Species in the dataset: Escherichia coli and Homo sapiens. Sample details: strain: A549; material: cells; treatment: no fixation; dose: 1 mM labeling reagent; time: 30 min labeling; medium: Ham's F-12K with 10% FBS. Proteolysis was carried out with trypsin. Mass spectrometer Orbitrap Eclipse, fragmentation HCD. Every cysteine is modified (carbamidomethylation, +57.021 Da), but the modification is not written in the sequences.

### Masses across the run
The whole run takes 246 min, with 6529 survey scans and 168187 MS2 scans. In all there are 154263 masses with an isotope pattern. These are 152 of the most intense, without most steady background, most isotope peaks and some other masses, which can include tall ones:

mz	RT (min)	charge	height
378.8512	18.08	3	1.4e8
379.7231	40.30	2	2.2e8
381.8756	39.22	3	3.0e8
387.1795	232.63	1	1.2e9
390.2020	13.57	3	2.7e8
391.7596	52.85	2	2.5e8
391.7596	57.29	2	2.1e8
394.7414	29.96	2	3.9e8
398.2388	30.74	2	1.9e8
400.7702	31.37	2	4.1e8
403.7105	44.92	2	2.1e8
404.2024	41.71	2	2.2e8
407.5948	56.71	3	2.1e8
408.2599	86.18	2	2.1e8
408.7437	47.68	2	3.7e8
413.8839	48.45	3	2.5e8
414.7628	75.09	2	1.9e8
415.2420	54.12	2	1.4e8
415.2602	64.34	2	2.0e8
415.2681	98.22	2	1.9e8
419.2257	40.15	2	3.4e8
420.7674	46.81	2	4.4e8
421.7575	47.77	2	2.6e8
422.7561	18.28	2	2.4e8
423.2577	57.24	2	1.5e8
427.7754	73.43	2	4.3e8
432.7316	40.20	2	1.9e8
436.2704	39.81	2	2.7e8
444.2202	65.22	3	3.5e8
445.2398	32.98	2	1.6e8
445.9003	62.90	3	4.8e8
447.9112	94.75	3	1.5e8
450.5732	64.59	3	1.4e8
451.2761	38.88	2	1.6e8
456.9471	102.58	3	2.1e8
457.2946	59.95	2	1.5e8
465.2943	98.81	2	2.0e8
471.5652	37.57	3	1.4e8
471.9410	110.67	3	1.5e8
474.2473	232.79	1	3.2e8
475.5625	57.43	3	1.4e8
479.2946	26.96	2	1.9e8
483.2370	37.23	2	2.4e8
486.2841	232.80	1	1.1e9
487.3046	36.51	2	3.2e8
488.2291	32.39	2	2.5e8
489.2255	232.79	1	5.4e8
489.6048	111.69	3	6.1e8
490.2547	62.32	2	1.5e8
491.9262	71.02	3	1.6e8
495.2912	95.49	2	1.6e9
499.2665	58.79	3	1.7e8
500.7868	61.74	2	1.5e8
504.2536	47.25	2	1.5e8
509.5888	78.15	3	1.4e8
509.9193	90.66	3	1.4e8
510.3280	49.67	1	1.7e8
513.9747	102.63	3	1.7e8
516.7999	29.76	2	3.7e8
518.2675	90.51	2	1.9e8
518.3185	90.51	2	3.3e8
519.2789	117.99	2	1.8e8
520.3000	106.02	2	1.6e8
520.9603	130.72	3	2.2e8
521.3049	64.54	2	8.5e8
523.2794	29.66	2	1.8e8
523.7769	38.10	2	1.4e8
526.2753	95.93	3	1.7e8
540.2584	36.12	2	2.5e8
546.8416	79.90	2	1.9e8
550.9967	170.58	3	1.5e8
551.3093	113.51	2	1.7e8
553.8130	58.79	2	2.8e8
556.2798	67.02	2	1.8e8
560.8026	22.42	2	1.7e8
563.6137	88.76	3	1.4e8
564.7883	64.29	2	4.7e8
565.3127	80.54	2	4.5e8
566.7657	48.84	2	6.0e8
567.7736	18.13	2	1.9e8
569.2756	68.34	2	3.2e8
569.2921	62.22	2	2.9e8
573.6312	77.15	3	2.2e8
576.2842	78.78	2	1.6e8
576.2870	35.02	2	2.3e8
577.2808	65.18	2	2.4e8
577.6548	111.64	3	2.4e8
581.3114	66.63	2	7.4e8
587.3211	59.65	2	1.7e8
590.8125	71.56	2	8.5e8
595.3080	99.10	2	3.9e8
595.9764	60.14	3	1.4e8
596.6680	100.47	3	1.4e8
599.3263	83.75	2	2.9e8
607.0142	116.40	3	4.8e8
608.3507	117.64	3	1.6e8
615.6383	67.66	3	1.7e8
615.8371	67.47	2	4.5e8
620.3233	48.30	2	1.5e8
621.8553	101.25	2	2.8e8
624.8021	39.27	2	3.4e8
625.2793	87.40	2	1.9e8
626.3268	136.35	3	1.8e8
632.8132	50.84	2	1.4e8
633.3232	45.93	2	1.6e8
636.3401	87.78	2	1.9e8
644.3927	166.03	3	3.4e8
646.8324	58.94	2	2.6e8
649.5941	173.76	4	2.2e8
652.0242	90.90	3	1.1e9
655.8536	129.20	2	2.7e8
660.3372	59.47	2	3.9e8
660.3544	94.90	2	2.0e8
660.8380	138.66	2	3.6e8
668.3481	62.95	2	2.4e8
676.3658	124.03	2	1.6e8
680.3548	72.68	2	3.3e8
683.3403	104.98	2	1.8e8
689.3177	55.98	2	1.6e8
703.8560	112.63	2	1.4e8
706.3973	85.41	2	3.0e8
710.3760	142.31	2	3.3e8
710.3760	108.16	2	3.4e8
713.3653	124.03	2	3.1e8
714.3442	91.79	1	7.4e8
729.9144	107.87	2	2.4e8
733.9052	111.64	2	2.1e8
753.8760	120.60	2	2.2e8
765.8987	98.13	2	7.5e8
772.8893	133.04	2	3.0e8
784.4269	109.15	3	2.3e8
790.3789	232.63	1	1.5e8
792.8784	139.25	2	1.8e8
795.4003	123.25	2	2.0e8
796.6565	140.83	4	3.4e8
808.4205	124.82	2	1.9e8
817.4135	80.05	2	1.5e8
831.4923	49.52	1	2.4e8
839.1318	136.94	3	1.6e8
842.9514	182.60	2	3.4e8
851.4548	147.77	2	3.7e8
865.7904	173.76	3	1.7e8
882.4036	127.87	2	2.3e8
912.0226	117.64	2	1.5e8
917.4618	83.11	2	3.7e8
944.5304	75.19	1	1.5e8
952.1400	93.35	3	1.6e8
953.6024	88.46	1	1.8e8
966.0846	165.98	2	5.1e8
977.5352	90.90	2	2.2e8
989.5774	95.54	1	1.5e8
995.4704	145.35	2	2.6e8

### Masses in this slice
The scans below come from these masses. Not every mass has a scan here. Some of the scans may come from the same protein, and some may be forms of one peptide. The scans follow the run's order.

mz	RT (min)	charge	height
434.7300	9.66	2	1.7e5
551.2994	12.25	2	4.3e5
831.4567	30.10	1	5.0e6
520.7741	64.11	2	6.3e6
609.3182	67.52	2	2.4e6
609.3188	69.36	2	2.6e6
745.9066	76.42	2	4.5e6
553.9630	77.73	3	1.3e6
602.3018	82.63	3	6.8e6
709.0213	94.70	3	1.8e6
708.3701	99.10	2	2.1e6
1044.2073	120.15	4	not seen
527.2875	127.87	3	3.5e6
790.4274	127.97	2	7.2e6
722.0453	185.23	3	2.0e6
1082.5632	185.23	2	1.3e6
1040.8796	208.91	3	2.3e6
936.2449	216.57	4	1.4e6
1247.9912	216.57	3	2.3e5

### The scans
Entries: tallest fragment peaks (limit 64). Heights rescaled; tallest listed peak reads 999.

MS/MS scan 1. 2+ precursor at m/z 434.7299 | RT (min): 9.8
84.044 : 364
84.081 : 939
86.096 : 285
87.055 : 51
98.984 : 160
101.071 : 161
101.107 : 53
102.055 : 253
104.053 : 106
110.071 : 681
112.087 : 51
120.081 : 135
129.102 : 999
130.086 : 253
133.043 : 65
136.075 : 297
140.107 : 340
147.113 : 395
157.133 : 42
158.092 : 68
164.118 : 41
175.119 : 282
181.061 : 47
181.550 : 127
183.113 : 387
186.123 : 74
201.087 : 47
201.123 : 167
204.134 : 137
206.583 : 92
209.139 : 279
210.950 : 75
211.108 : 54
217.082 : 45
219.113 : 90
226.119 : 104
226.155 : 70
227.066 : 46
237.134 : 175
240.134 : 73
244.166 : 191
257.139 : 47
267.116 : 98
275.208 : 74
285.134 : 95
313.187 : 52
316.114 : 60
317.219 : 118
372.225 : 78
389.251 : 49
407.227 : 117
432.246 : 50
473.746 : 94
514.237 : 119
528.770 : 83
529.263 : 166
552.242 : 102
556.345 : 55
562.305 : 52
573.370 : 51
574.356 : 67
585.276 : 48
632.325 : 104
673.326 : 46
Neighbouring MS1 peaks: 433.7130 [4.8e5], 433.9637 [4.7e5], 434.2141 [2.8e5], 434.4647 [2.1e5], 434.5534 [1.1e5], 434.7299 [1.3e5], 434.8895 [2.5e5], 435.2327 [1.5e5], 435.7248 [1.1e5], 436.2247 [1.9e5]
Ion assignments: 147.11 (y1 +K), 204.13 (y2 +G), 317.22 (y3 +L), 432.25 (y4 +D), 632.33 (y6 +AE), 237.13 (b2 +HV), 219.11 (b4(2+) +AE), 552.24 (b5 +D), 129.10 (y1-18), 130.09 (y1-17), 186.12 (y2-18), 209.14 (a2), 316.11 (internal AED), 84.04 (E-18 immonium), 84.08 (K-17 immonium), 86.10 (L/I immonium), 101.11 (K immonium), 102.06 (E immonium), 110.07 (H immonium)
Suggested sequence: HVAEDLGK
Confidence: high
Source protein: Trifunctional enzyme subunit alpha, mitochondrial (HADHA, P40939)

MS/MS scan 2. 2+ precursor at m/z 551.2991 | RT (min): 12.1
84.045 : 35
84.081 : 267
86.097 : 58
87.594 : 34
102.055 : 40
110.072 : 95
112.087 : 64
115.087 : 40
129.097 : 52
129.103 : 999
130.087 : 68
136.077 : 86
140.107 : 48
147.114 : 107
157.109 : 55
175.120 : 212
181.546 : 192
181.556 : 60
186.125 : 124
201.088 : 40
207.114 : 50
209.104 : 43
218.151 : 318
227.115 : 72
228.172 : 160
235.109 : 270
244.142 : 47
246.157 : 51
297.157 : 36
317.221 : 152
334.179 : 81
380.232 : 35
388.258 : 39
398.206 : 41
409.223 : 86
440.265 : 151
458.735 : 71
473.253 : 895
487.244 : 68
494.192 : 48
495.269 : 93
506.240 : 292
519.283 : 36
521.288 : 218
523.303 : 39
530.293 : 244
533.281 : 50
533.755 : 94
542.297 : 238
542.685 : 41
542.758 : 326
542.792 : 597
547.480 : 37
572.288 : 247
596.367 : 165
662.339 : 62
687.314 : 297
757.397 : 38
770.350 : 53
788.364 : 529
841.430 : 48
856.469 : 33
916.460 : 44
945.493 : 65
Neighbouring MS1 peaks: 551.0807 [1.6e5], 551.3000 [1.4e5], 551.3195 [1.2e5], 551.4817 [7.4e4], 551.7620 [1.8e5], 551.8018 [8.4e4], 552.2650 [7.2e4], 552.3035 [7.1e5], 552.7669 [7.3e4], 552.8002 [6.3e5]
Ion assignments: 175.12 (y1 +R), 246.16 (y2 +A), 440.27 (y4 +PP), 596.37 (y5 +R), 244.14 (b2 +SR), 506.24 (b4 +FD), 662.34 (b5 +R), 157.11 (y1-18), 841.43 (y7-17), 227.12 (b2-17), 542.30 (parent-18(2+)), 542.79 (parent-17(2+)), 112.09 (R-17 immonium)
Suggested sequence: SRFDRPPAR
Confidence: high
Source protein: Serine/arginine-rich splicing factor 7 (SRSF7, Q16629)
Likely also present: EGKTDYYAR/2 at m/z 551.76, with 409.22 (y3), 572.29 (y4), 687.31 (y5), 788.36 (y6), 916.46 (y7)

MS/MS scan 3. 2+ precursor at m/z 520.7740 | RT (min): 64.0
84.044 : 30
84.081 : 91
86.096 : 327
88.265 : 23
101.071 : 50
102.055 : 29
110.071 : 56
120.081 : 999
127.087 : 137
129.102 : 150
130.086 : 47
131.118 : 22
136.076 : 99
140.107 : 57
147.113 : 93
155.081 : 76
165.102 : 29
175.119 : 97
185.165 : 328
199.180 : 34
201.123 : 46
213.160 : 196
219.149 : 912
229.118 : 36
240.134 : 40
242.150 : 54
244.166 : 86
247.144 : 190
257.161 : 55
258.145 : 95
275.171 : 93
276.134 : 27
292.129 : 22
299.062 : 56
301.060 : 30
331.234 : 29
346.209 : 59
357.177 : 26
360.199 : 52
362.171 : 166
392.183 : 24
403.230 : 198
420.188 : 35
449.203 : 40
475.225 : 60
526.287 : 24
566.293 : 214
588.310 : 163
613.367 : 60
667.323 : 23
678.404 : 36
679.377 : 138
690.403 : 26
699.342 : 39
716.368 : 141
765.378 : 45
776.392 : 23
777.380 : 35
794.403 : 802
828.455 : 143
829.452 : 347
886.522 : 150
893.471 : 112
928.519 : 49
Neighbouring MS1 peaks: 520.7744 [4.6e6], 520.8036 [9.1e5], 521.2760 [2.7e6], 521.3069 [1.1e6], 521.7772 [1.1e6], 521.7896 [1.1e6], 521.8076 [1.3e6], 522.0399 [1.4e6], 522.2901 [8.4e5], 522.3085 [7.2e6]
Ion assignments: 147.11 (y1 +K), 275.17 (y2 +Q), 346.21 (y3 +A), 403.23 (y4 +G), 566.29 (y5 +Y), 679.38 (y6 +L), 794.40 (y7 +D), 893.47 (y8 +V), 247.14 (b2 +FV), 362.17 (b3 +D), 129.10 (y1-18), 130.09 (y1-17), 257.16 (y2-18), 258.15 (y2-17), 776.39 (y7-18), 777.38 (y7-17), 219.15 (a2), 201.12 (internal DL-28), 229.12 (internal DL), 292.13 (internal YGA), 392.18 (internal DLY), 420.19 (internal YGAQ), 449.20 (internal DLYG), 84.04 (Q-17 immonium), 84.08 (K-17 immonium), 86.10 (L/I immonium), 101.07 (Q immonium), 120.08 (F immonium), 136.08 (Y immonium)
Suggested sequence: FVDLYGAQK
Confidence: high
Source protein: Trifunctional enzyme subunit alpha, mitochondrial (HADHA, P40939)
Likely also present: IVLQIDNAR/2 at m/z 521.30, with 175.12 (y1), 213.16 (b2), 360.20 (y3), 475.23 (y4), 588.31 (y5), 716.37 (y6), 829.45 (y7), 928.52 (y8)

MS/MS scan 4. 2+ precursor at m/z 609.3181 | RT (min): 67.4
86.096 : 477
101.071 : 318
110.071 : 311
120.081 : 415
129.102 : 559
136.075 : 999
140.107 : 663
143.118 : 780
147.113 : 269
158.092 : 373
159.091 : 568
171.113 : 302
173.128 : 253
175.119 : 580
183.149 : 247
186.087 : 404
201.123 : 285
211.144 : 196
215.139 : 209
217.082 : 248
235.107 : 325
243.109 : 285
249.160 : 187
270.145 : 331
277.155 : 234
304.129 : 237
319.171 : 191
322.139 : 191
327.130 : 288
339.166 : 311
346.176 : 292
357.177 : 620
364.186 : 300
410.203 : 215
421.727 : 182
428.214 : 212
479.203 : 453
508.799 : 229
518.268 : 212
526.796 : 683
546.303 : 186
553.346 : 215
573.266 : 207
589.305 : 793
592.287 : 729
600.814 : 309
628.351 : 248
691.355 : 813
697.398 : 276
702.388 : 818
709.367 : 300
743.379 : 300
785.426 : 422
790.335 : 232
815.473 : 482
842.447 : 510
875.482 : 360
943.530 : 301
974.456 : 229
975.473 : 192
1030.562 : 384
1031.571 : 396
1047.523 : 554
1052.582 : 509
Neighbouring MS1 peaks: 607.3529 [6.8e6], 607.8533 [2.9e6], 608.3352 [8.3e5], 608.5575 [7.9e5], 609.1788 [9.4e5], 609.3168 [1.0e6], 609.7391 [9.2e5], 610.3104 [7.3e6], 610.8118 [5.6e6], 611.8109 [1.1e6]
Ion assignments: 175.12 (y1 +R), 319.17 (y3 +GS), 479.20 (y4 +C), 592.29 (y5 +I), 691.36 (y6 +V), 346.18 (y6(2+)), 875.48 (y7 +K[Propionyl]), 1047.52 (y9 +DG), 171.11 (b2 +GL), 158.09 (y1-17), 143.12 (a2), 357.18 (internal DGK[Propionyl]), 86.10 (L/I immonium)
Suggested sequence: GLDGK[Propionyl]VICGSR
Confidence: fairly high
Source protein: Serine/arginine-rich splicing factor 7 (SRSF7, Q16629)

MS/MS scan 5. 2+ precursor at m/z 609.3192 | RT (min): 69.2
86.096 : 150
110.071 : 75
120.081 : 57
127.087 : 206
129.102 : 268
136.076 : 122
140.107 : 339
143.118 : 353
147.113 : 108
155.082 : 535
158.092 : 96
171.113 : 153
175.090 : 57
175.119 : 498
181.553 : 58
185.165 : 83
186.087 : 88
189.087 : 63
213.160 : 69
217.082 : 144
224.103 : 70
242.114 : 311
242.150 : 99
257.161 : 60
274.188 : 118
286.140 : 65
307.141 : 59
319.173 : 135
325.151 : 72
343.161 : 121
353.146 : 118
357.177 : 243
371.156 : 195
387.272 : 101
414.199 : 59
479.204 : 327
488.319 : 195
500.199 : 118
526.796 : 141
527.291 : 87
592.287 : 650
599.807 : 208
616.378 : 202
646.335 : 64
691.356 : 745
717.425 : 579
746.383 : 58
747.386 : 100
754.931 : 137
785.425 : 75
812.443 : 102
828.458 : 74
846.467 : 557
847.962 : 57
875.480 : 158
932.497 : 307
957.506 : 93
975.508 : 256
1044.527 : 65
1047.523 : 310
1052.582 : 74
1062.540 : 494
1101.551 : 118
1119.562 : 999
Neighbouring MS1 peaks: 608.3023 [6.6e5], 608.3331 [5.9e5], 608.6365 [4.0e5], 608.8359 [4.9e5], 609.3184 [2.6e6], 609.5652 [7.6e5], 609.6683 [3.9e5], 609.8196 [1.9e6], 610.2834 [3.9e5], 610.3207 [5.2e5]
The same precursor as scan 4, but 2 min later. The peaks in common include that scan's b2, y1, y3, y4, y5, y6, y7 and y9.
Ion assignments: 175.12 (y1 +R), 319.17 (y3 +GS), 479.20 (y4 +C), 592.29 (y5 +I), 691.36 (y6 +V), 875.48 (y7 +K[Propionyl]), 932.50 (y8 +G), 1047.52 (y9 +D), 171.11 (b2 +GL), 286.14 (b3 +D), 343.16 (b4 +G), 158.09 (y1-17), 325.15 (b4-18), 143.12 (a2), 357.18 (internal DGK[Propionyl]), 86.10 (L/I immonium)
Suggested sequence: GLDGK[Propionyl]VICGSR
Confidence: fairly high
Source protein: Serine/arginine-rich splicing factor 7 (SRSF7, Q16629)

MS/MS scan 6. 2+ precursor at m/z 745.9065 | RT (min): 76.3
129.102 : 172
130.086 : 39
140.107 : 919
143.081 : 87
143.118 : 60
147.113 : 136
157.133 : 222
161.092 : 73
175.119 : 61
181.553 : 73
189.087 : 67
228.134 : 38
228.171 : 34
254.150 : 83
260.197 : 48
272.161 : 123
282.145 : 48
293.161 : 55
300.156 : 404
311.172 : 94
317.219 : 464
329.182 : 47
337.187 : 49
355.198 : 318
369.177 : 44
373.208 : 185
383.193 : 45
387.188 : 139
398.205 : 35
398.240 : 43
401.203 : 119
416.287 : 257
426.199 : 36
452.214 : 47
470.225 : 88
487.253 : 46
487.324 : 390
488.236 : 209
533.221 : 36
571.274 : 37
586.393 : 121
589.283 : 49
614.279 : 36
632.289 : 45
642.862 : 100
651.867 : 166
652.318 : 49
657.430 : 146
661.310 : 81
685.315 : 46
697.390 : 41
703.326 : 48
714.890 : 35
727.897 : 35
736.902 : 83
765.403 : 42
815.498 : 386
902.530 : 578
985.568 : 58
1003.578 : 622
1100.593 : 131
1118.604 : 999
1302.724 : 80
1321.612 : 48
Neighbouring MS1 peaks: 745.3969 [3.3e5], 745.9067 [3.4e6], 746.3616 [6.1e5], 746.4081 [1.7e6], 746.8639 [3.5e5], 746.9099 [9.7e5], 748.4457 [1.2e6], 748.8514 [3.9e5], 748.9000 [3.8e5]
Ion assignments: 147.11 (y1 +K), 260.20 (y2 +L), 317.22 (y3 +G), 416.29 (y4 +V), 487.32 (y5 +A), 586.39 (y6 +V), 657.43 (y7 +A), 815.50 (y9 +AS), 902.53 (y10 +S), 1003.58 (y11 +T), 1118.60 (y12 +D), 1302.72 (y13 +K[Propionyl]), 651.87 (y13(2+)), 189.09 (b2 +TS), 373.21 (b3 +K[Propionyl]), 488.24 (b4 +D), 589.28 (b5 +T), 129.10 (y1-18), 130.09 (y1-17), 985.57 (y11-18), 1100.59 (y12-18), 642.86 (y13-18(2+)), 355.20 (b3-18), 470.23 (b4-18), 571.27 (b5-18), 161.09 (a2), 736.90 (parent-18(2+)), 228.13 (internal AVG), 254.15 (internal SK[Propionyl]-18), 272.16 (internal SK[Propionyl]), 300.16 (internal K[Propionyl]D), 329.18 (internal ASAV), 369.18 (internal SK[Propionyl]D-18), 383.19 (internal K[Propionyl]DT-18), 387.19 (internal SK[Propionyl]D), 401.20 (internal K[Propionyl]DT)
Suggested sequence: TSK[Propionyl]DTSASAVAVGLK
Confidence: fairly high
Source protein: Trifunctional enzyme subunit alpha, mitochondrial (HADHA, P40939)

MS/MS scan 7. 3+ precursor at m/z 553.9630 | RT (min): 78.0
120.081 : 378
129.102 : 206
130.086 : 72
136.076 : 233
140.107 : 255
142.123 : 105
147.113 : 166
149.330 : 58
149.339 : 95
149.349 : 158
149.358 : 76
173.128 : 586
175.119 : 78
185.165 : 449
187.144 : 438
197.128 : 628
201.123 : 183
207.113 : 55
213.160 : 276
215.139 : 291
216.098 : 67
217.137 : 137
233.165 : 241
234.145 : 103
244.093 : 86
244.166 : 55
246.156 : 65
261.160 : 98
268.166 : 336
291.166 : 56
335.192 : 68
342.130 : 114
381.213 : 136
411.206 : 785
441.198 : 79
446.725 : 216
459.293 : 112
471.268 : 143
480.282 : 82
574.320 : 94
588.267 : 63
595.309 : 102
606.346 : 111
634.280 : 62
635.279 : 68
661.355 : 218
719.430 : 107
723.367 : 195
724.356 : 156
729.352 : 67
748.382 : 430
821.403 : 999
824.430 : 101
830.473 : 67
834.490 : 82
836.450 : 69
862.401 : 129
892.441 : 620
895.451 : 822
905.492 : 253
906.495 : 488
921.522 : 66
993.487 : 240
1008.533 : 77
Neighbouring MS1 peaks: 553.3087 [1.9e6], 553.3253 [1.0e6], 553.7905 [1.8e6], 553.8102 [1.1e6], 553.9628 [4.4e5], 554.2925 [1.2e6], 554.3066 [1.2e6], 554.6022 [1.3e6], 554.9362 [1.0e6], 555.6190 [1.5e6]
Ion assignments: 147.11 (y1 +K), 723.37 (y6), 836.45 (y7 +I), 824.43 (b7), 129.10 (y1-18), 130.09 (y1-17), 748.38 (b13-18(2+)), 244.17 (a2), 120.08 (F immonium), 136.08 (Y immonium)
Suggested sequence: K[Propionyl]SGKGFYIYQEGVK
Confidence: very low
Could also be: KSGK[Propionyl]GFYIYQEGVK - very low
Source protein: Trifunctional enzyme subunit alpha, mitochondrial (HADHA, P40939), if the peptide is right

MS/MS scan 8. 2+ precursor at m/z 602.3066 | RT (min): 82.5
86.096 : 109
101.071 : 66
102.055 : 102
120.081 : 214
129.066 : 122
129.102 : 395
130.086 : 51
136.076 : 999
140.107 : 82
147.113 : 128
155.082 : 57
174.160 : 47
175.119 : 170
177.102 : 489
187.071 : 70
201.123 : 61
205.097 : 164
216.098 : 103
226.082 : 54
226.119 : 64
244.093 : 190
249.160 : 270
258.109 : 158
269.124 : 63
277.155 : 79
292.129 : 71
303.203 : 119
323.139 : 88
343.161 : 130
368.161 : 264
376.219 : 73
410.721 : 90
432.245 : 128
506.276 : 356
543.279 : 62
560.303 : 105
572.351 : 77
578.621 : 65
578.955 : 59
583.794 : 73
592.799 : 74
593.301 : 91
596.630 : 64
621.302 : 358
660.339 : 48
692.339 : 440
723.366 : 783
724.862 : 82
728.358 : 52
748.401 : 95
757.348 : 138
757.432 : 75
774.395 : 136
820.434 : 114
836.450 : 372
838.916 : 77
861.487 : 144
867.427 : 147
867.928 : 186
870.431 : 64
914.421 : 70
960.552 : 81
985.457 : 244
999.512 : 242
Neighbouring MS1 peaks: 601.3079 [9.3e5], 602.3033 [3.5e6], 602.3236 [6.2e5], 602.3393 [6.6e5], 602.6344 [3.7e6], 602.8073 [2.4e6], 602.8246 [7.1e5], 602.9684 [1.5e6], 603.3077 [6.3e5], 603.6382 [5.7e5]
Ion assignments: 147.11 (y1 +K), 303.20 (y3 +GV), 432.25 (y4 +E), 560.30 (y5 +Q), 723.37 (y6 +Y), 836.45 (y7 +I), 999.51 (y8 +Y), 205.10 (b2 +GF), 368.16 (b3 +Y), 129.10 (y1-18), 130.09 (y1-17), 543.28 (y5-17), 177.10 (a2), 593.30 (parent-18(2+)), 187.07 (internal EG), 249.16 (internal YI-28), 277.16 (internal YI), 292.13 (internal YQ), 86.10 (L/I immonium), 101.07 (Q immonium), 102.06 (E immonium), 120.08 (F immonium), 136.08 (Y immonium)
Suggested sequence: GFYIYQEGVK
Confidence: high
Source protein: Trifunctional enzyme subunit alpha, mitochondrial (HADHA, P40939)
Likely also present: AGEVERDLDKADSMIR/3 at m/z 602.30, with 129.07 (b2), 175.12 (y1), 258.11 (b3), 506.28 (y4), 621.30 (y5), 692.34 (y6), 757.35 (b7), 820.43 (y7), 870.43 (b8), 985.46 (b9)

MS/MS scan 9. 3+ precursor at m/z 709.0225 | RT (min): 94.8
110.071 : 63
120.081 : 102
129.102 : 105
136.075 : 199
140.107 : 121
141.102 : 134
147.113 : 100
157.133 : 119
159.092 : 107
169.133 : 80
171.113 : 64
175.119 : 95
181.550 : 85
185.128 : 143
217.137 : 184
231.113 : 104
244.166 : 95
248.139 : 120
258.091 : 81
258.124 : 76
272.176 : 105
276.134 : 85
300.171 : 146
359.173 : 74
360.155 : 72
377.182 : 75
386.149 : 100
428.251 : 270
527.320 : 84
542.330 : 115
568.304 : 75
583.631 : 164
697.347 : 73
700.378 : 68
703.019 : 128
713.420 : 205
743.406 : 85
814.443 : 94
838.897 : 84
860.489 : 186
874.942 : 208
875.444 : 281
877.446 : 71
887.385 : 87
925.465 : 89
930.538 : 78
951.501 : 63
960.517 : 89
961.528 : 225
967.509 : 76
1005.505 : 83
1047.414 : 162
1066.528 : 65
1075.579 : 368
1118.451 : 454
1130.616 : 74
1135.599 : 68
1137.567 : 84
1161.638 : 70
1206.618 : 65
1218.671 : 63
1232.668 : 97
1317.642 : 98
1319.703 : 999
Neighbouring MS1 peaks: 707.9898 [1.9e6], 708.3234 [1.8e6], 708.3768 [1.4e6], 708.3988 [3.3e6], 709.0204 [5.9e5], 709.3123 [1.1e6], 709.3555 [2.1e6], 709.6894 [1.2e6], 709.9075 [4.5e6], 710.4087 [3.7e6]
Ion assignments: 147.11 (y1 +K), 542.33 (y4 +PNK[Propionyl]), 743.41 (y6 +NS), 814.44 (y7 +A), 951.50 (y8 +H), 1066.53 (y9 +D), 1137.57 (y10 +A), 874.94 (y15(2+)), 583.63 (y15(3+)), 925.47 (y16(2+) +T), 276.13 (b2 +QF), 377.18 (b3 +T), 129.10 (y1-18), 428.25 (y3-17), 258.12 (b2-18), 359.17 (b3-18), 360.16 (b3-17), 248.14 (a2), 703.02 (parent-18(3+)), 386.15 (internal PCQ), 110.07 (H immonium), 120.08 (F immonium), 875.44 (y15(2+) isotope)
Suggested sequence: QFTPCQLLADHANSPNK[Propionyl]K
Confidence: fairly high
Source protein: Trifunctional enzyme subunit alpha, mitochondrial (HADHA, P40939)

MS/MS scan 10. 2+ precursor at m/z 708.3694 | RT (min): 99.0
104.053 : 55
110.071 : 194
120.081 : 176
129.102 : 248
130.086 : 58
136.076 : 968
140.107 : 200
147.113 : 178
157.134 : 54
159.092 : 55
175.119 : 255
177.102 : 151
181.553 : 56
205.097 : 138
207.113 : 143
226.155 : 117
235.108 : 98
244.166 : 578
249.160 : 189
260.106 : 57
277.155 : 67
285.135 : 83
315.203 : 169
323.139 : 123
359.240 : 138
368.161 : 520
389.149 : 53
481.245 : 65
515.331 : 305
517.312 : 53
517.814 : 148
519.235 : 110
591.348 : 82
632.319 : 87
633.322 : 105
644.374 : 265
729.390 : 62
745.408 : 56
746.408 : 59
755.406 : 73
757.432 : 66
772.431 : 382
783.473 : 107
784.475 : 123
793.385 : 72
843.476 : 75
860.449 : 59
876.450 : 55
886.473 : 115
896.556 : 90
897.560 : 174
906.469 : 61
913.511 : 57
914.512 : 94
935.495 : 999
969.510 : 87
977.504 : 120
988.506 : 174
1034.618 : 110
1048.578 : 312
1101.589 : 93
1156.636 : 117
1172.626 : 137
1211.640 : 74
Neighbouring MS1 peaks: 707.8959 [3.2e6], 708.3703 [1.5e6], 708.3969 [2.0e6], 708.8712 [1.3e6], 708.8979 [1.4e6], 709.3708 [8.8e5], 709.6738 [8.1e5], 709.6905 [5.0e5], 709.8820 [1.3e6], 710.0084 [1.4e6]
Compared with scan 8, this peptide measures about 212.13 Da heavier. The peaks in common include scan 8's b2 and b3. Moved by the same mass: that scan's y1 to 359.24 (y2 here), y3 to 515.33 (y4 here), y4 to 644.37 (y5 here), y5 to 772.43 (y6 here), y6 to 935.50 (y7 here).
Ion assignments: 175.12 (y1 +R), 359.24 (y2 +K[Propionyl]), 515.33 (y4 +GV), 644.37 (y5 +E), 772.43 (y6 +Q), 935.50 (y7 +Y), 1048.58 (y8 +I), 1211.64 (y9 +Y), 205.10 (b2 +GF), 368.16 (b3 +Y), 481.25 (b4 +I), 755.41 (y6-17), 177.10 (a2), 249.16 (internal YI-28), 277.16 (internal YI), 120.08 (F immonium), 136.08 (Y immonium)
Suggested sequence: GFYIYQEGVK[Propionyl]R
Confidence: fairly high
Source protein: Trifunctional enzyme subunit alpha, mitochondrial (HADHA, P40939)

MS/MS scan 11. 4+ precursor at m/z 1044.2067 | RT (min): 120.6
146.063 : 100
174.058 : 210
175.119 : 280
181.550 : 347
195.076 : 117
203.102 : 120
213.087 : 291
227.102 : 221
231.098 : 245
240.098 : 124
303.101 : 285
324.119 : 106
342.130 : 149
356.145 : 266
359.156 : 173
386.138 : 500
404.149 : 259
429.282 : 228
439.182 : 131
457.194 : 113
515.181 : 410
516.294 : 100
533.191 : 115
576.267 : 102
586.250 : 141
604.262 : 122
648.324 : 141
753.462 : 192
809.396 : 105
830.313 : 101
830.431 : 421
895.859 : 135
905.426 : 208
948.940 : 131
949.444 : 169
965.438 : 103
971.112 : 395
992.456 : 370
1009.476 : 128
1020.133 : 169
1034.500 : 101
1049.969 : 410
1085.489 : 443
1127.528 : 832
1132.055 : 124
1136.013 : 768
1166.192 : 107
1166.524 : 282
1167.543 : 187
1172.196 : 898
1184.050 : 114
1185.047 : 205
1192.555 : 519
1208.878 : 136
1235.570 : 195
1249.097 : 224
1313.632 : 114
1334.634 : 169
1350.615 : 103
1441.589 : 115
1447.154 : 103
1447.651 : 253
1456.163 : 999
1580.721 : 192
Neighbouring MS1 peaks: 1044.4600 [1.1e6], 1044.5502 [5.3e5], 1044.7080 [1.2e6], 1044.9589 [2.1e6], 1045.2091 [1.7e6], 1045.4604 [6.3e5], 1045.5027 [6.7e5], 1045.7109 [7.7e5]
Ion assignments: 175.12 (y1 +R), 516.29 (y4 +PPF), 830.43 (y7 +WGA), 648.32 (y11(2+)), 905.43 (y17(2+)), 948.94 (y18(2+) +S), 992.46 (y19(2+) +S), 1049.97 (y20(2+) +D), 1085.49 (y21(2+) +A), 1136.01 (y22(2+) +T), 1192.56 (y23(2+) +L), 1249.10 (y24(2+) +L), 1184.05 (y23-17(2+)), 949.44 (y18(2+) isotope)
Suggested sequence: YGSGQQCCYTADGTQLLTADSSGGSTPDRGHDWGAPPFR
Confidence: fairly high
Source protein: Sushi domain-containing protein 2 (SUSD2, Q9UGT4)

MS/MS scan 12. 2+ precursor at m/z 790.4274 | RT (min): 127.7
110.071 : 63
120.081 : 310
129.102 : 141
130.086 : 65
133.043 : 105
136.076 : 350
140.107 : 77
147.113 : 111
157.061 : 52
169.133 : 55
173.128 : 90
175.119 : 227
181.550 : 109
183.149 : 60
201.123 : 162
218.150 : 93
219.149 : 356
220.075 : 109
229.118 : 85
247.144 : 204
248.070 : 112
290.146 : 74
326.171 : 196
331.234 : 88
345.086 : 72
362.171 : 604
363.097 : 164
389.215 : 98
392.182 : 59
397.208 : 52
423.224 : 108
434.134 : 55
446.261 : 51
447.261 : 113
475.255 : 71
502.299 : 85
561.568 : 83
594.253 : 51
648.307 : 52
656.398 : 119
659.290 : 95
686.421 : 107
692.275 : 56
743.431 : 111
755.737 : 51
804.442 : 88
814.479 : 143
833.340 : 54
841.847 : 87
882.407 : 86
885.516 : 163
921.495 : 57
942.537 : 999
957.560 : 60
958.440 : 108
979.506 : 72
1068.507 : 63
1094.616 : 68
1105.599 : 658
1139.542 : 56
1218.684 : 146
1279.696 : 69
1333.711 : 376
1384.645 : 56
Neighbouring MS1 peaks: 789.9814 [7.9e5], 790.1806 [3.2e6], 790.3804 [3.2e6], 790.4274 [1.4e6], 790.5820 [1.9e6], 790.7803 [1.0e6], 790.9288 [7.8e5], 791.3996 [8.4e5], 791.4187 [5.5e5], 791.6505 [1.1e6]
Compared with scan 3, this peptide measures about 539.31 Da heavier. The peaks in common include that scan's b2 and b3. Moved by the same mass: that scan's y1 to 686.42 (y5 here), y2 to 814.48 (y6 here), y3 to 885.52 (y7 here), y4 to 942.54 (y8 here), y5 to 1105.60 (y9 here).
Ion assignments: 175.12 (y1 +R), 290.15 (y2 +D), 389.22 (y3 +V), 502.30 (y4 +I), 686.42 (y5 +K[Propionyl]), 814.48 (y6 +Q), 885.52 (y7 +A), 942.54 (y8 +G), 1105.60 (y9 +Y), 1218.68 (y10 +L), 1333.71 (y11 +D), 247.14 (b2 +FV), 362.17 (b3 +D), 475.26 (b4 +L), 219.15 (a2), 447.26 (a4), 201.12 (internal DL-28), 229.12 (internal DL), 392.18 (internal DLY), 120.08 (F immonium), 136.08 (Y immonium)
Suggested sequence: FVDLYGAQK[Propionyl]IVDR
Confidence: fairly high
Source protein: Trifunctional enzyme subunit alpha, mitochondrial (HADHA, P40939)

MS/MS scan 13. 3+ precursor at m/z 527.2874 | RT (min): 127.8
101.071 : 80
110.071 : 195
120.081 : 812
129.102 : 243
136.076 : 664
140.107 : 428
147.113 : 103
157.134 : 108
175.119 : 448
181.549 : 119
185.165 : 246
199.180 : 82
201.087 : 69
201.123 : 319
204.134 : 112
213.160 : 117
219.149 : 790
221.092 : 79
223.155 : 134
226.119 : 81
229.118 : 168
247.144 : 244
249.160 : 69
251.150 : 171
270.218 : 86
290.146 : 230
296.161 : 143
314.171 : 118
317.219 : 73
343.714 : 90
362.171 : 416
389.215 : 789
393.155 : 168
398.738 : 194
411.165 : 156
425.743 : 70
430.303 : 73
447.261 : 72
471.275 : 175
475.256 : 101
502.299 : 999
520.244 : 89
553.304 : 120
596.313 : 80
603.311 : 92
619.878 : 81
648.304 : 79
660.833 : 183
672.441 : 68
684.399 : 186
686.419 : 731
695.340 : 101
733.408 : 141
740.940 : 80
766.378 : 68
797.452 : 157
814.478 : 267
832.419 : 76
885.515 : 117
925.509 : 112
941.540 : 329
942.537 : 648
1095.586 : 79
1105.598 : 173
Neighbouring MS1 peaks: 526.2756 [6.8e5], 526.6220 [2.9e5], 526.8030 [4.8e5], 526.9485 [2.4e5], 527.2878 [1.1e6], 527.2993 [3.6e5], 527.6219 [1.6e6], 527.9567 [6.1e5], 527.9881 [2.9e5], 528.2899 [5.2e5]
Same neutral mass as scan 12, at another charge and at about the same time. Recurring here: that scan's y2, y3, y4, y5, y6, y7, y8 and y9.
Ion assignments: 175.12 (y1 +R), 290.15 (y2 +D), 389.22 (y3 +V), 502.30 (y4 +I), 686.42 (y5 +K[Propionyl]), 343.71 (y5(2+)), 814.48 (y6 +Q), 885.52 (y7 +A), 942.54 (y8 +G), 1105.60 (y9 +Y), 553.30 (y9(2+)), 247.14 (b2 +FV), 362.17 (b3 +D), 475.26 (b4 +L), 695.34 (b6 +YG), 766.38 (b7 +A), 797.45 (y6-17), 398.74 (y6-18(2+)), 925.51 (y8-17), 219.15 (a2), 447.26 (a4), 185.17 (internal IV-28), 201.12 (internal DL-28), 213.16 (internal IV), 221.09 (internal YG), 229.12 (internal DL), 101.07 (Q immonium), 120.08 (F immonium), 136.08 (Y immonium)
Suggested sequence: FVDLYGAQK[Propionyl]IVDR
Confidence: fairly high
Source protein: Trifunctional enzyme subunit alpha, mitochondrial (HADHA, P40939)

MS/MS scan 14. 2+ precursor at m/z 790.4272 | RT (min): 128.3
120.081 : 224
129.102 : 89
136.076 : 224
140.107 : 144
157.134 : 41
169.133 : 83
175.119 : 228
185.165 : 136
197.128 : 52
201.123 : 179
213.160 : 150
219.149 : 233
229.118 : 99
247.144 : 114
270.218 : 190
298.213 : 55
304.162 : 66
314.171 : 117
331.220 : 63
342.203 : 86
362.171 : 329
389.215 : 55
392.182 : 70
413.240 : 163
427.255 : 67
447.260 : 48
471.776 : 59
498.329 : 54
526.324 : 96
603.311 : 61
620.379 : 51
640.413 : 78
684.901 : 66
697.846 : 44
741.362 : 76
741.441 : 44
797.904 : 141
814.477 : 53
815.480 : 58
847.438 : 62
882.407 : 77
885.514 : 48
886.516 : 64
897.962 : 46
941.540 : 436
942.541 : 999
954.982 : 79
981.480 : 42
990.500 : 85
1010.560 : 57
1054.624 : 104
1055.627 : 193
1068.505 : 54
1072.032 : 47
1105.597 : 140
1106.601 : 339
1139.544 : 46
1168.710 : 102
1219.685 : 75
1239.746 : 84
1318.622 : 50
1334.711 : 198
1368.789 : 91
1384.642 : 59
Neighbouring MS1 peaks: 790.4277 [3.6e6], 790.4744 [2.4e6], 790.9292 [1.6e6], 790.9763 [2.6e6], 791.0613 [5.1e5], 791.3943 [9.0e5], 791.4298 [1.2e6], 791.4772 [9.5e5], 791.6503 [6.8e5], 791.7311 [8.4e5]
The same precursor as scan 12. Recurring here: that scan's b2, b3, y1, y3, y6, y7, y8 and y9.
Ion assignments: 175.12 (y1 +R), 389.22 (y3 +VD), 814.48 (y6 +QK[Propionyl]I), 885.51 (y7 +A), 942.54 (y8 +G), 471.78 (y8(2+)), 1105.60 (y9 +Y), 247.14 (b2 +FV), 362.17 (b3 +D), 219.15 (a2), 392.18 (internal DLY), 120.08 (F immonium), 136.08 (Y immonium)
Suggested sequence: FVDLYGAQK[Propionyl]IVDR
Confidence: fairly high
Source protein: Trifunctional enzyme subunit alpha, mitochondrial (HADHA, P40939)

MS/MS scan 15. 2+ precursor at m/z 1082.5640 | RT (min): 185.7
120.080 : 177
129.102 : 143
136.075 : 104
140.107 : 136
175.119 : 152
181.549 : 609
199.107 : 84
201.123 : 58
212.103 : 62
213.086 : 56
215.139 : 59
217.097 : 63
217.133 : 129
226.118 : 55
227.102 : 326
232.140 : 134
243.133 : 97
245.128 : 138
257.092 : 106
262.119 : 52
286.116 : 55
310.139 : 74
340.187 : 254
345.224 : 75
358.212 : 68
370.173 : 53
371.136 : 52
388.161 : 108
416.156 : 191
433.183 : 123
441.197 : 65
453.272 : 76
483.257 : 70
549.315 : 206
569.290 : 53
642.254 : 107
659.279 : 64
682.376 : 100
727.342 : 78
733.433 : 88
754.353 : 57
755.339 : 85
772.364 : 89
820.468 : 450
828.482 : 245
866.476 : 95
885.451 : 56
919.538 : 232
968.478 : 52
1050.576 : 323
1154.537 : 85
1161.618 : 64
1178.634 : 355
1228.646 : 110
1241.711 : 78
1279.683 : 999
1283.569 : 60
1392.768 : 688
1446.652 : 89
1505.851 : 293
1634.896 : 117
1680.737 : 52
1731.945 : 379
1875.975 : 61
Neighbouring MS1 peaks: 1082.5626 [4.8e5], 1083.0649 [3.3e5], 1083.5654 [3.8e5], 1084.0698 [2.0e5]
Ion assignments: 175.12 (y1 +R), 232.14 (y2 +G), 345.22 (y3 +L), 549.32 (y5 +GF), 733.43 (y6 +K[Propionyl]), 820.47 (y7 +S), 919.54 (y8 +V), 1050.58 (y9 +M), 1178.63 (y10 +Q), 1279.68 (y11 +T), 1392.77 (y12 +L), 1505.85 (y13 +L), 1634.90 (y14 +E), 1731.95 (y15 +P), 866.48 (y15(2+)), 262.12 (b3 +FGG), 433.18 (b5 +GN), 659.28 (b7 +PE), 772.36 (b8 +L), 885.45 (b9 +L), 1161.62 (y10-17), 416.16 (b5-17), 642.25 (b7-17), 754.35 (b8-18), 755.34 (b8-17), 968.48 (b10-18), 199.11 (internal PE-28), 212.10 (internal NP), 215.14 (internal LT), 227.10 (internal PE), 243.13 (internal EL), 286.12 (internal GGGN), 340.19 (internal PEL), 453.27 (internal PELL), 682.38 (internal PELLTQ), 120.08 (F immonium)
Suggested sequence: FGGGNPELLTQMVSK[Propionyl]GFLGR
Confidence: fairly high
Source protein: Trifunctional enzyme subunit alpha, mitochondrial (HADHA, P40939)

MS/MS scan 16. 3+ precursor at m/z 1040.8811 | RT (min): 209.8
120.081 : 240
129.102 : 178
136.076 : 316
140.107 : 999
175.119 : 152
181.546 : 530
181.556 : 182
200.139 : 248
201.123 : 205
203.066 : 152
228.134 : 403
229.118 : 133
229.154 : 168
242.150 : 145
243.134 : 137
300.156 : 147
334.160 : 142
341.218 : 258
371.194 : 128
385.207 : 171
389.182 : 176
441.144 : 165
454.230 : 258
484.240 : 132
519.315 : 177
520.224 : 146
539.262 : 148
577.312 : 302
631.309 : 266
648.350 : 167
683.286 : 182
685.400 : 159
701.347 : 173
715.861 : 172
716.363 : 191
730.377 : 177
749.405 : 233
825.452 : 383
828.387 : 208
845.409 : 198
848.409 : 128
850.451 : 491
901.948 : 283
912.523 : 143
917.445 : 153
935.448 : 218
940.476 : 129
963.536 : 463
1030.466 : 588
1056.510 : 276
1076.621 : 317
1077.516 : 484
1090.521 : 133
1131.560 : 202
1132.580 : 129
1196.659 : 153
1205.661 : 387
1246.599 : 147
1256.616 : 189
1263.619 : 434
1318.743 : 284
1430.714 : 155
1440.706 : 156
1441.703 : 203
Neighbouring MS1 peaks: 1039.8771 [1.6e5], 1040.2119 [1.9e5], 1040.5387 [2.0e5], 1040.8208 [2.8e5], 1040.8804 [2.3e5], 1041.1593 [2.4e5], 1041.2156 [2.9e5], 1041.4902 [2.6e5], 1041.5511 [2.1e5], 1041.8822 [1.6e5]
Ion assignments: 519.32 (y4), 648.35 (y5 +E), 749.41 (y6 +T), 850.45 (y7 +T), 963.54 (y8 +I), 1076.62 (y9 +I), 1205.66 (y10 +E), 1318.74 (y11 +L), 701.35 (b6), 848.41 (b7 +F), 935.45 (b8 +S), 1131.56 (b10 +PV), 1246.60 (b11 +D), 1430.71 (b12 +K[Propionyl]), 715.86 (b12(2+)), 845.41 (b14(2+) +MQ), 901.95 (b15(2+) +L), 129.10 (y1-18), 120.08 (F immonium), 136.08 (Y immonium), 716.36 (b12(2+) isotope)
Suggested sequence: VIGMHYFSPVDK[Propionyl]MQLLEIITTEK[Propionyl]TSK
Confidence: fairly high
Source protein: Trifunctional enzyme subunit alpha, mitochondrial (HADHA, P40939)

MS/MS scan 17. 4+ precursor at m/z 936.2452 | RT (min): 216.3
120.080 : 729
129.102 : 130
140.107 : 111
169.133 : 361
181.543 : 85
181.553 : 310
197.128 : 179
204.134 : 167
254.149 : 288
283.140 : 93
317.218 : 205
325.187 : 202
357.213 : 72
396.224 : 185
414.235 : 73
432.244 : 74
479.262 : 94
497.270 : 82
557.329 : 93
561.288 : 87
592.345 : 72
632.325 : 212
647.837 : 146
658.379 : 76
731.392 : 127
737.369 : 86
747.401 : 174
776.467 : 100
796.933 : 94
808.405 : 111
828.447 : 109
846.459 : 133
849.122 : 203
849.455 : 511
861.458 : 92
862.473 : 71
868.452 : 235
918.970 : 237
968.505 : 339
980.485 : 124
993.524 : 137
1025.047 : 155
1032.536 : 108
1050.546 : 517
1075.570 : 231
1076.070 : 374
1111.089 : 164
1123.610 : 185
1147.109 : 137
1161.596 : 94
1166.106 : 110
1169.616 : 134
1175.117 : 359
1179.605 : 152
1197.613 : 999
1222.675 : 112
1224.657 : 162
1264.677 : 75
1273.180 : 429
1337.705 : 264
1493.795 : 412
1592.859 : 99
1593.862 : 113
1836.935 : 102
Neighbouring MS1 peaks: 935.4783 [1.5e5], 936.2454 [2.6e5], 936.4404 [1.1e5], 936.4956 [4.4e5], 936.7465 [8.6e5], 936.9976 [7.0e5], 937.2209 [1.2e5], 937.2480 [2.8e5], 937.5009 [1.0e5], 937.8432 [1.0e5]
Relative to scan 1, this peptide measures about 2873.51 Da heavier. The peaks in common include that scan's y2, y3, y4 and y6.
Ion assignments: 204.13 (y2 +GK), 317.22 (y3 +L), 432.24 (y4 +D), 561.29 (y5 +E), 632.33 (y6 +A), 731.39 (y7 +V), 868.45 (y8 +H), 1123.61 (y10 +AK[Propionyl]), 1222.68 (y11 +V), 1337.71 (y12 +D), 1493.80 (y14 +GV), 747.40 (y14(2+)), 861.46 (y16(2+) +EV), 1836.94 (y17 +D), 918.97 (y17(2+)), 968.51 (y18(2+) +V), 1025.05 (y19(2+) +L), 1111.09 (y21(2+) +AT), 1175.12 (y23(2+) +GA), 1224.66 (y24(2+) +V), 1273.18 (y25(2+) +P), 849.12 (y25(3+)), 357.21 (b3 +KLD), 557.33 (b5 +SL), 658.38 (b6 +T), 846.46 (b8 +TS), 993.52 (b9 +F), 497.27 (b9(2+)), 1050.55 (b10 +G), 1197.61 (b11 +F), 647.84 (b12(2+) +P), 129.10 (y1-18), 414.24 (y4-18), 1166.11 (y23-18(2+)), 828.45 (b8-18), 1032.54 (b10-18), 1179.61 (b11-18), 1169.62 (a11), 169.13 (internal PV-28), 197.13 (internal PV), 254.15 (internal PVG), 325.19 (internal PVGA), 396.22 (internal PVGAA), 120.08 (F immonium), 849.46 (y25(3+) isotope)
Suggested sequence: KLDSLTTSFGFPVGAATLVDEVGVDVAK[Propionyl]HVAEDLGK
Confidence: fairly high
Source protein: Trifunctional enzyme subunit alpha, mitochondrial (HADHA, P40939)

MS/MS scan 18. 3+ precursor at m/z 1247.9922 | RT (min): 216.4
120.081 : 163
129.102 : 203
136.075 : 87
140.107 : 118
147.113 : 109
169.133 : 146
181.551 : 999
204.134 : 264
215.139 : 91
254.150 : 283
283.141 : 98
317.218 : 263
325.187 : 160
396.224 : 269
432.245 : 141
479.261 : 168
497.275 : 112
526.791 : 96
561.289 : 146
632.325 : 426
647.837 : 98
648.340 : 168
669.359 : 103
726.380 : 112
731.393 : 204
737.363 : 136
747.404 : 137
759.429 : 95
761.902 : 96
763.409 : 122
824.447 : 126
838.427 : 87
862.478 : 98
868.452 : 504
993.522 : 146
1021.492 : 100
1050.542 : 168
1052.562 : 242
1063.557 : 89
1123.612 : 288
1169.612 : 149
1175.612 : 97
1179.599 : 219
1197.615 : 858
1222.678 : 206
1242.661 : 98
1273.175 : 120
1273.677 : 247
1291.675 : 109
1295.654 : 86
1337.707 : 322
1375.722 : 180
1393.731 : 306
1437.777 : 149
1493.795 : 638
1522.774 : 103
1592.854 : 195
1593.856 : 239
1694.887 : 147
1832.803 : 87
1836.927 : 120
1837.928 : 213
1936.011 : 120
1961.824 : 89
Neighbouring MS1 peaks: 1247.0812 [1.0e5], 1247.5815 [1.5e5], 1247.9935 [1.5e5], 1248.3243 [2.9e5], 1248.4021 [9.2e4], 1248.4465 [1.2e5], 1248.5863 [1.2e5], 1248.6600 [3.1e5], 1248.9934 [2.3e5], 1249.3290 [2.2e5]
Same neutral mass as scan 17, in a different charge state and at about the same time. Recurring here: scan 17's y8, y10, y11, y12, y14, y14(2+), y17 and y25(2+).
Ion assignments: 147.11 (y1 +K), 204.13 (y2 +G), 317.22 (y3 +L), 432.25 (y4 +D), 561.29 (y5 +E), 632.33 (y6 +A), 731.39 (y7 +V), 868.45 (y8 +H), 1052.56 (y9 +K[Propionyl]), 526.79 (y9(2+)), 1123.61 (y10 +A), 1222.68 (y11 +V), 1337.71 (y12 +D), 669.36 (y12(2+)), 1493.80 (y14 +GV), 747.40 (y14(2+)), 1836.93 (y17 +DEV), 1936.01 (y18 +V), 1273.18 (y25(2+)), 759.43 (b7), 993.52 (b9 +SF), 497.28 (b9(2+)), 1050.54 (b10 +G), 1197.62 (b11 +F), 647.84 (b12(2+) +P), 1393.73 (b13 +V), 1592.85 (b16 +GAA), 1437.78 (b28(2+)), 129.10 (y1-18), 1179.60 (b11-18), 1375.72 (b13-18), 838.43 (b17-18(2+)), 1169.61 (a11), 215.14 (internal LT), 254.15 (internal PVG), 325.19 (internal PVGA), 396.22 (internal PVGAA), 120.08 (F immonium), 1273.68 (y25(2+) isotope), 1593.86 (b16 isotope), 1837.93 (y17 isotope)
Suggested sequence: KLDSLTTSFGFPVGAATLVDEVGVDVAK[Propionyl]HVAEDLGK
Confidence: fairly high
Source protein: Trifunctional enzyme subunit alpha, mitochondrial (HADHA, P40939)

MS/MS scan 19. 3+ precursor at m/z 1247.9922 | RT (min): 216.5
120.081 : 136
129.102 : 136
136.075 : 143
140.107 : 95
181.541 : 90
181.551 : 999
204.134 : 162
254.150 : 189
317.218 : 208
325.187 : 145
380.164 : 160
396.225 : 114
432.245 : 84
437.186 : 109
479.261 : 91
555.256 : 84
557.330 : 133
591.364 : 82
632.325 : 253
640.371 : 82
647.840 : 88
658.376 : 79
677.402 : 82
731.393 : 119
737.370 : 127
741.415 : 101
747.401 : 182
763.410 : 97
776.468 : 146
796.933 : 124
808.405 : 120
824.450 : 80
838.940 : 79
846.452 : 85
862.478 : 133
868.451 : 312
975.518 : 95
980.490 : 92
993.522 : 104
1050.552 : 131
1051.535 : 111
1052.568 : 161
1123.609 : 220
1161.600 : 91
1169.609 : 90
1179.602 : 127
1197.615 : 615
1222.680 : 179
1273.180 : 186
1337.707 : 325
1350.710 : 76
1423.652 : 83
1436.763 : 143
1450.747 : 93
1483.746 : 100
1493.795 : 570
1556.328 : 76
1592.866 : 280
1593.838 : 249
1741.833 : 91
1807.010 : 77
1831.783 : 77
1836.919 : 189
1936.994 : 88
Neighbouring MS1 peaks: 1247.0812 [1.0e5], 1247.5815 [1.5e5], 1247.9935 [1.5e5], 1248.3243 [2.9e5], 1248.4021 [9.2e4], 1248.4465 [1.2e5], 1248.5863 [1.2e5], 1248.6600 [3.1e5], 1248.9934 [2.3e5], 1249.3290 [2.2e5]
The same precursor as scan 18 and at about the same time. Shared peaks include that scan's y9, y10, y11, y12, y14, y14(2+), y17 and y25(2+).
Ion assignments: 204.13 (y2 +GK), 317.22 (y3 +L), 432.25 (y4 +D), 632.33 (y6 +AE), 731.39 (y7 +V), 868.45 (y8 +H), 1052.57 (y9 +K[Propionyl]), 1123.61 (y10 +A), 1222.68 (y11 +V), 1337.71 (y12 +D), 1436.76 (y13 +V), 1493.80 (y14 +G), 747.40 (y14(2+)), 1592.87 (y15 +V), 1836.92 (y17 +DE), 1273.18 (y25(2+)), 557.33 (b5), 658.38 (b6 +T), 846.45 (b8 +TS), 993.52 (b9 +F), 1050.55 (b10 +G), 1197.62 (b11 +F), 647.84 (b12(2+) +P), 1450.75 (b14 +VG), 129.10 (y1-18), 640.37 (b6-18), 741.42 (b7-18), 975.52 (b9-18), 1179.60 (b11-18), 254.15 (internal PVG), 325.19 (internal PVGA), 396.23 (internal PVGAA), 120.08 (F immonium)
Suggested sequence: KLDSLTTSFGFPVGAATLVDEVGVDVAK[Propionyl]HVAEDLGK
Confidence: fairly high
Source protein: Trifunctional enzyme subunit alpha, mitochondrial (HADHA, P40939)

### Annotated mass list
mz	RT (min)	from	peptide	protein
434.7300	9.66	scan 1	HVAEDLGK	HADHA
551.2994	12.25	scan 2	SRFDRPPAR	SRSF7
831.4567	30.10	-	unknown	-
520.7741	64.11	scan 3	FVDLYGAQK	HADHA
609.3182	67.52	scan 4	GLDGK[Propionyl]VICGSR	SRSF7
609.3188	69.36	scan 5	GLDGK[Propionyl]VICGSR	SRSF7
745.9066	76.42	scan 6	TSK[Propionyl]DTSASAVAVGLK	HADHA
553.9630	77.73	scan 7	K[Propionyl]SGKGFYIYQEGVK (only a guess)	HADHA, if the peptide is right
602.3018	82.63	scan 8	GFYIYQEGVK	HADHA
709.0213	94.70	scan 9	QFTPCQLLADHANSPNK[Propionyl]K	HADHA
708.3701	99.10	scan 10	GFYIYQEGVK[Propionyl]R	HADHA
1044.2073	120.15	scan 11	YGSGQQCCYTADGTQLLTADSSGGSTPDRGHDWGAPPFR	SUSD2
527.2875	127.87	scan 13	FVDLYGAQK[Propionyl]IVDR	HADHA
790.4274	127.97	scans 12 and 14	FVDLYGAQK[Propionyl]IVDR	HADHA
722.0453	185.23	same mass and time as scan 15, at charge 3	FGGGNPELLTQMVSK[Propionyl]GFLGR	HADHA
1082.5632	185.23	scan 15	FGGGNPELLTQMVSK[Propionyl]GFLGR	HADHA
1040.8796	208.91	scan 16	VIGMHYFSPVDK[Propionyl]MQLLEIITTEK[Propionyl]TSK	HADHA
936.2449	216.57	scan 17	KLDSLTTSFGFPVGAATLVDEVGVDVAK[Propionyl]HVAEDLGK	HADHA
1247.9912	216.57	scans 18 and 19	KLDSLTTSFGFPVGAATLVDEVGVDVAK[Propionyl]HVAEDLGK	HADHA

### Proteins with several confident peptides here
- Scans 1, 3, 6, 8, 9, 10, 12, 13, 14, 15, 16, 17, 18 and 19: 10 peptides of Trifunctional enzyme subunit alpha, mitochondrial (HADHA, P40939). These scans cover residues 494-531, 570-605, 611-630, 635-645, 720-732 and 743-760 of its 763 residues. Scan 7 may belong here too.
- Scans 2, 4 and 5: 2 peptides of Serine/arginine-rich splicing factor 7 (SRSF7, Q16629). These scans cover residues 66-76 and 89-97 of its 238 residues.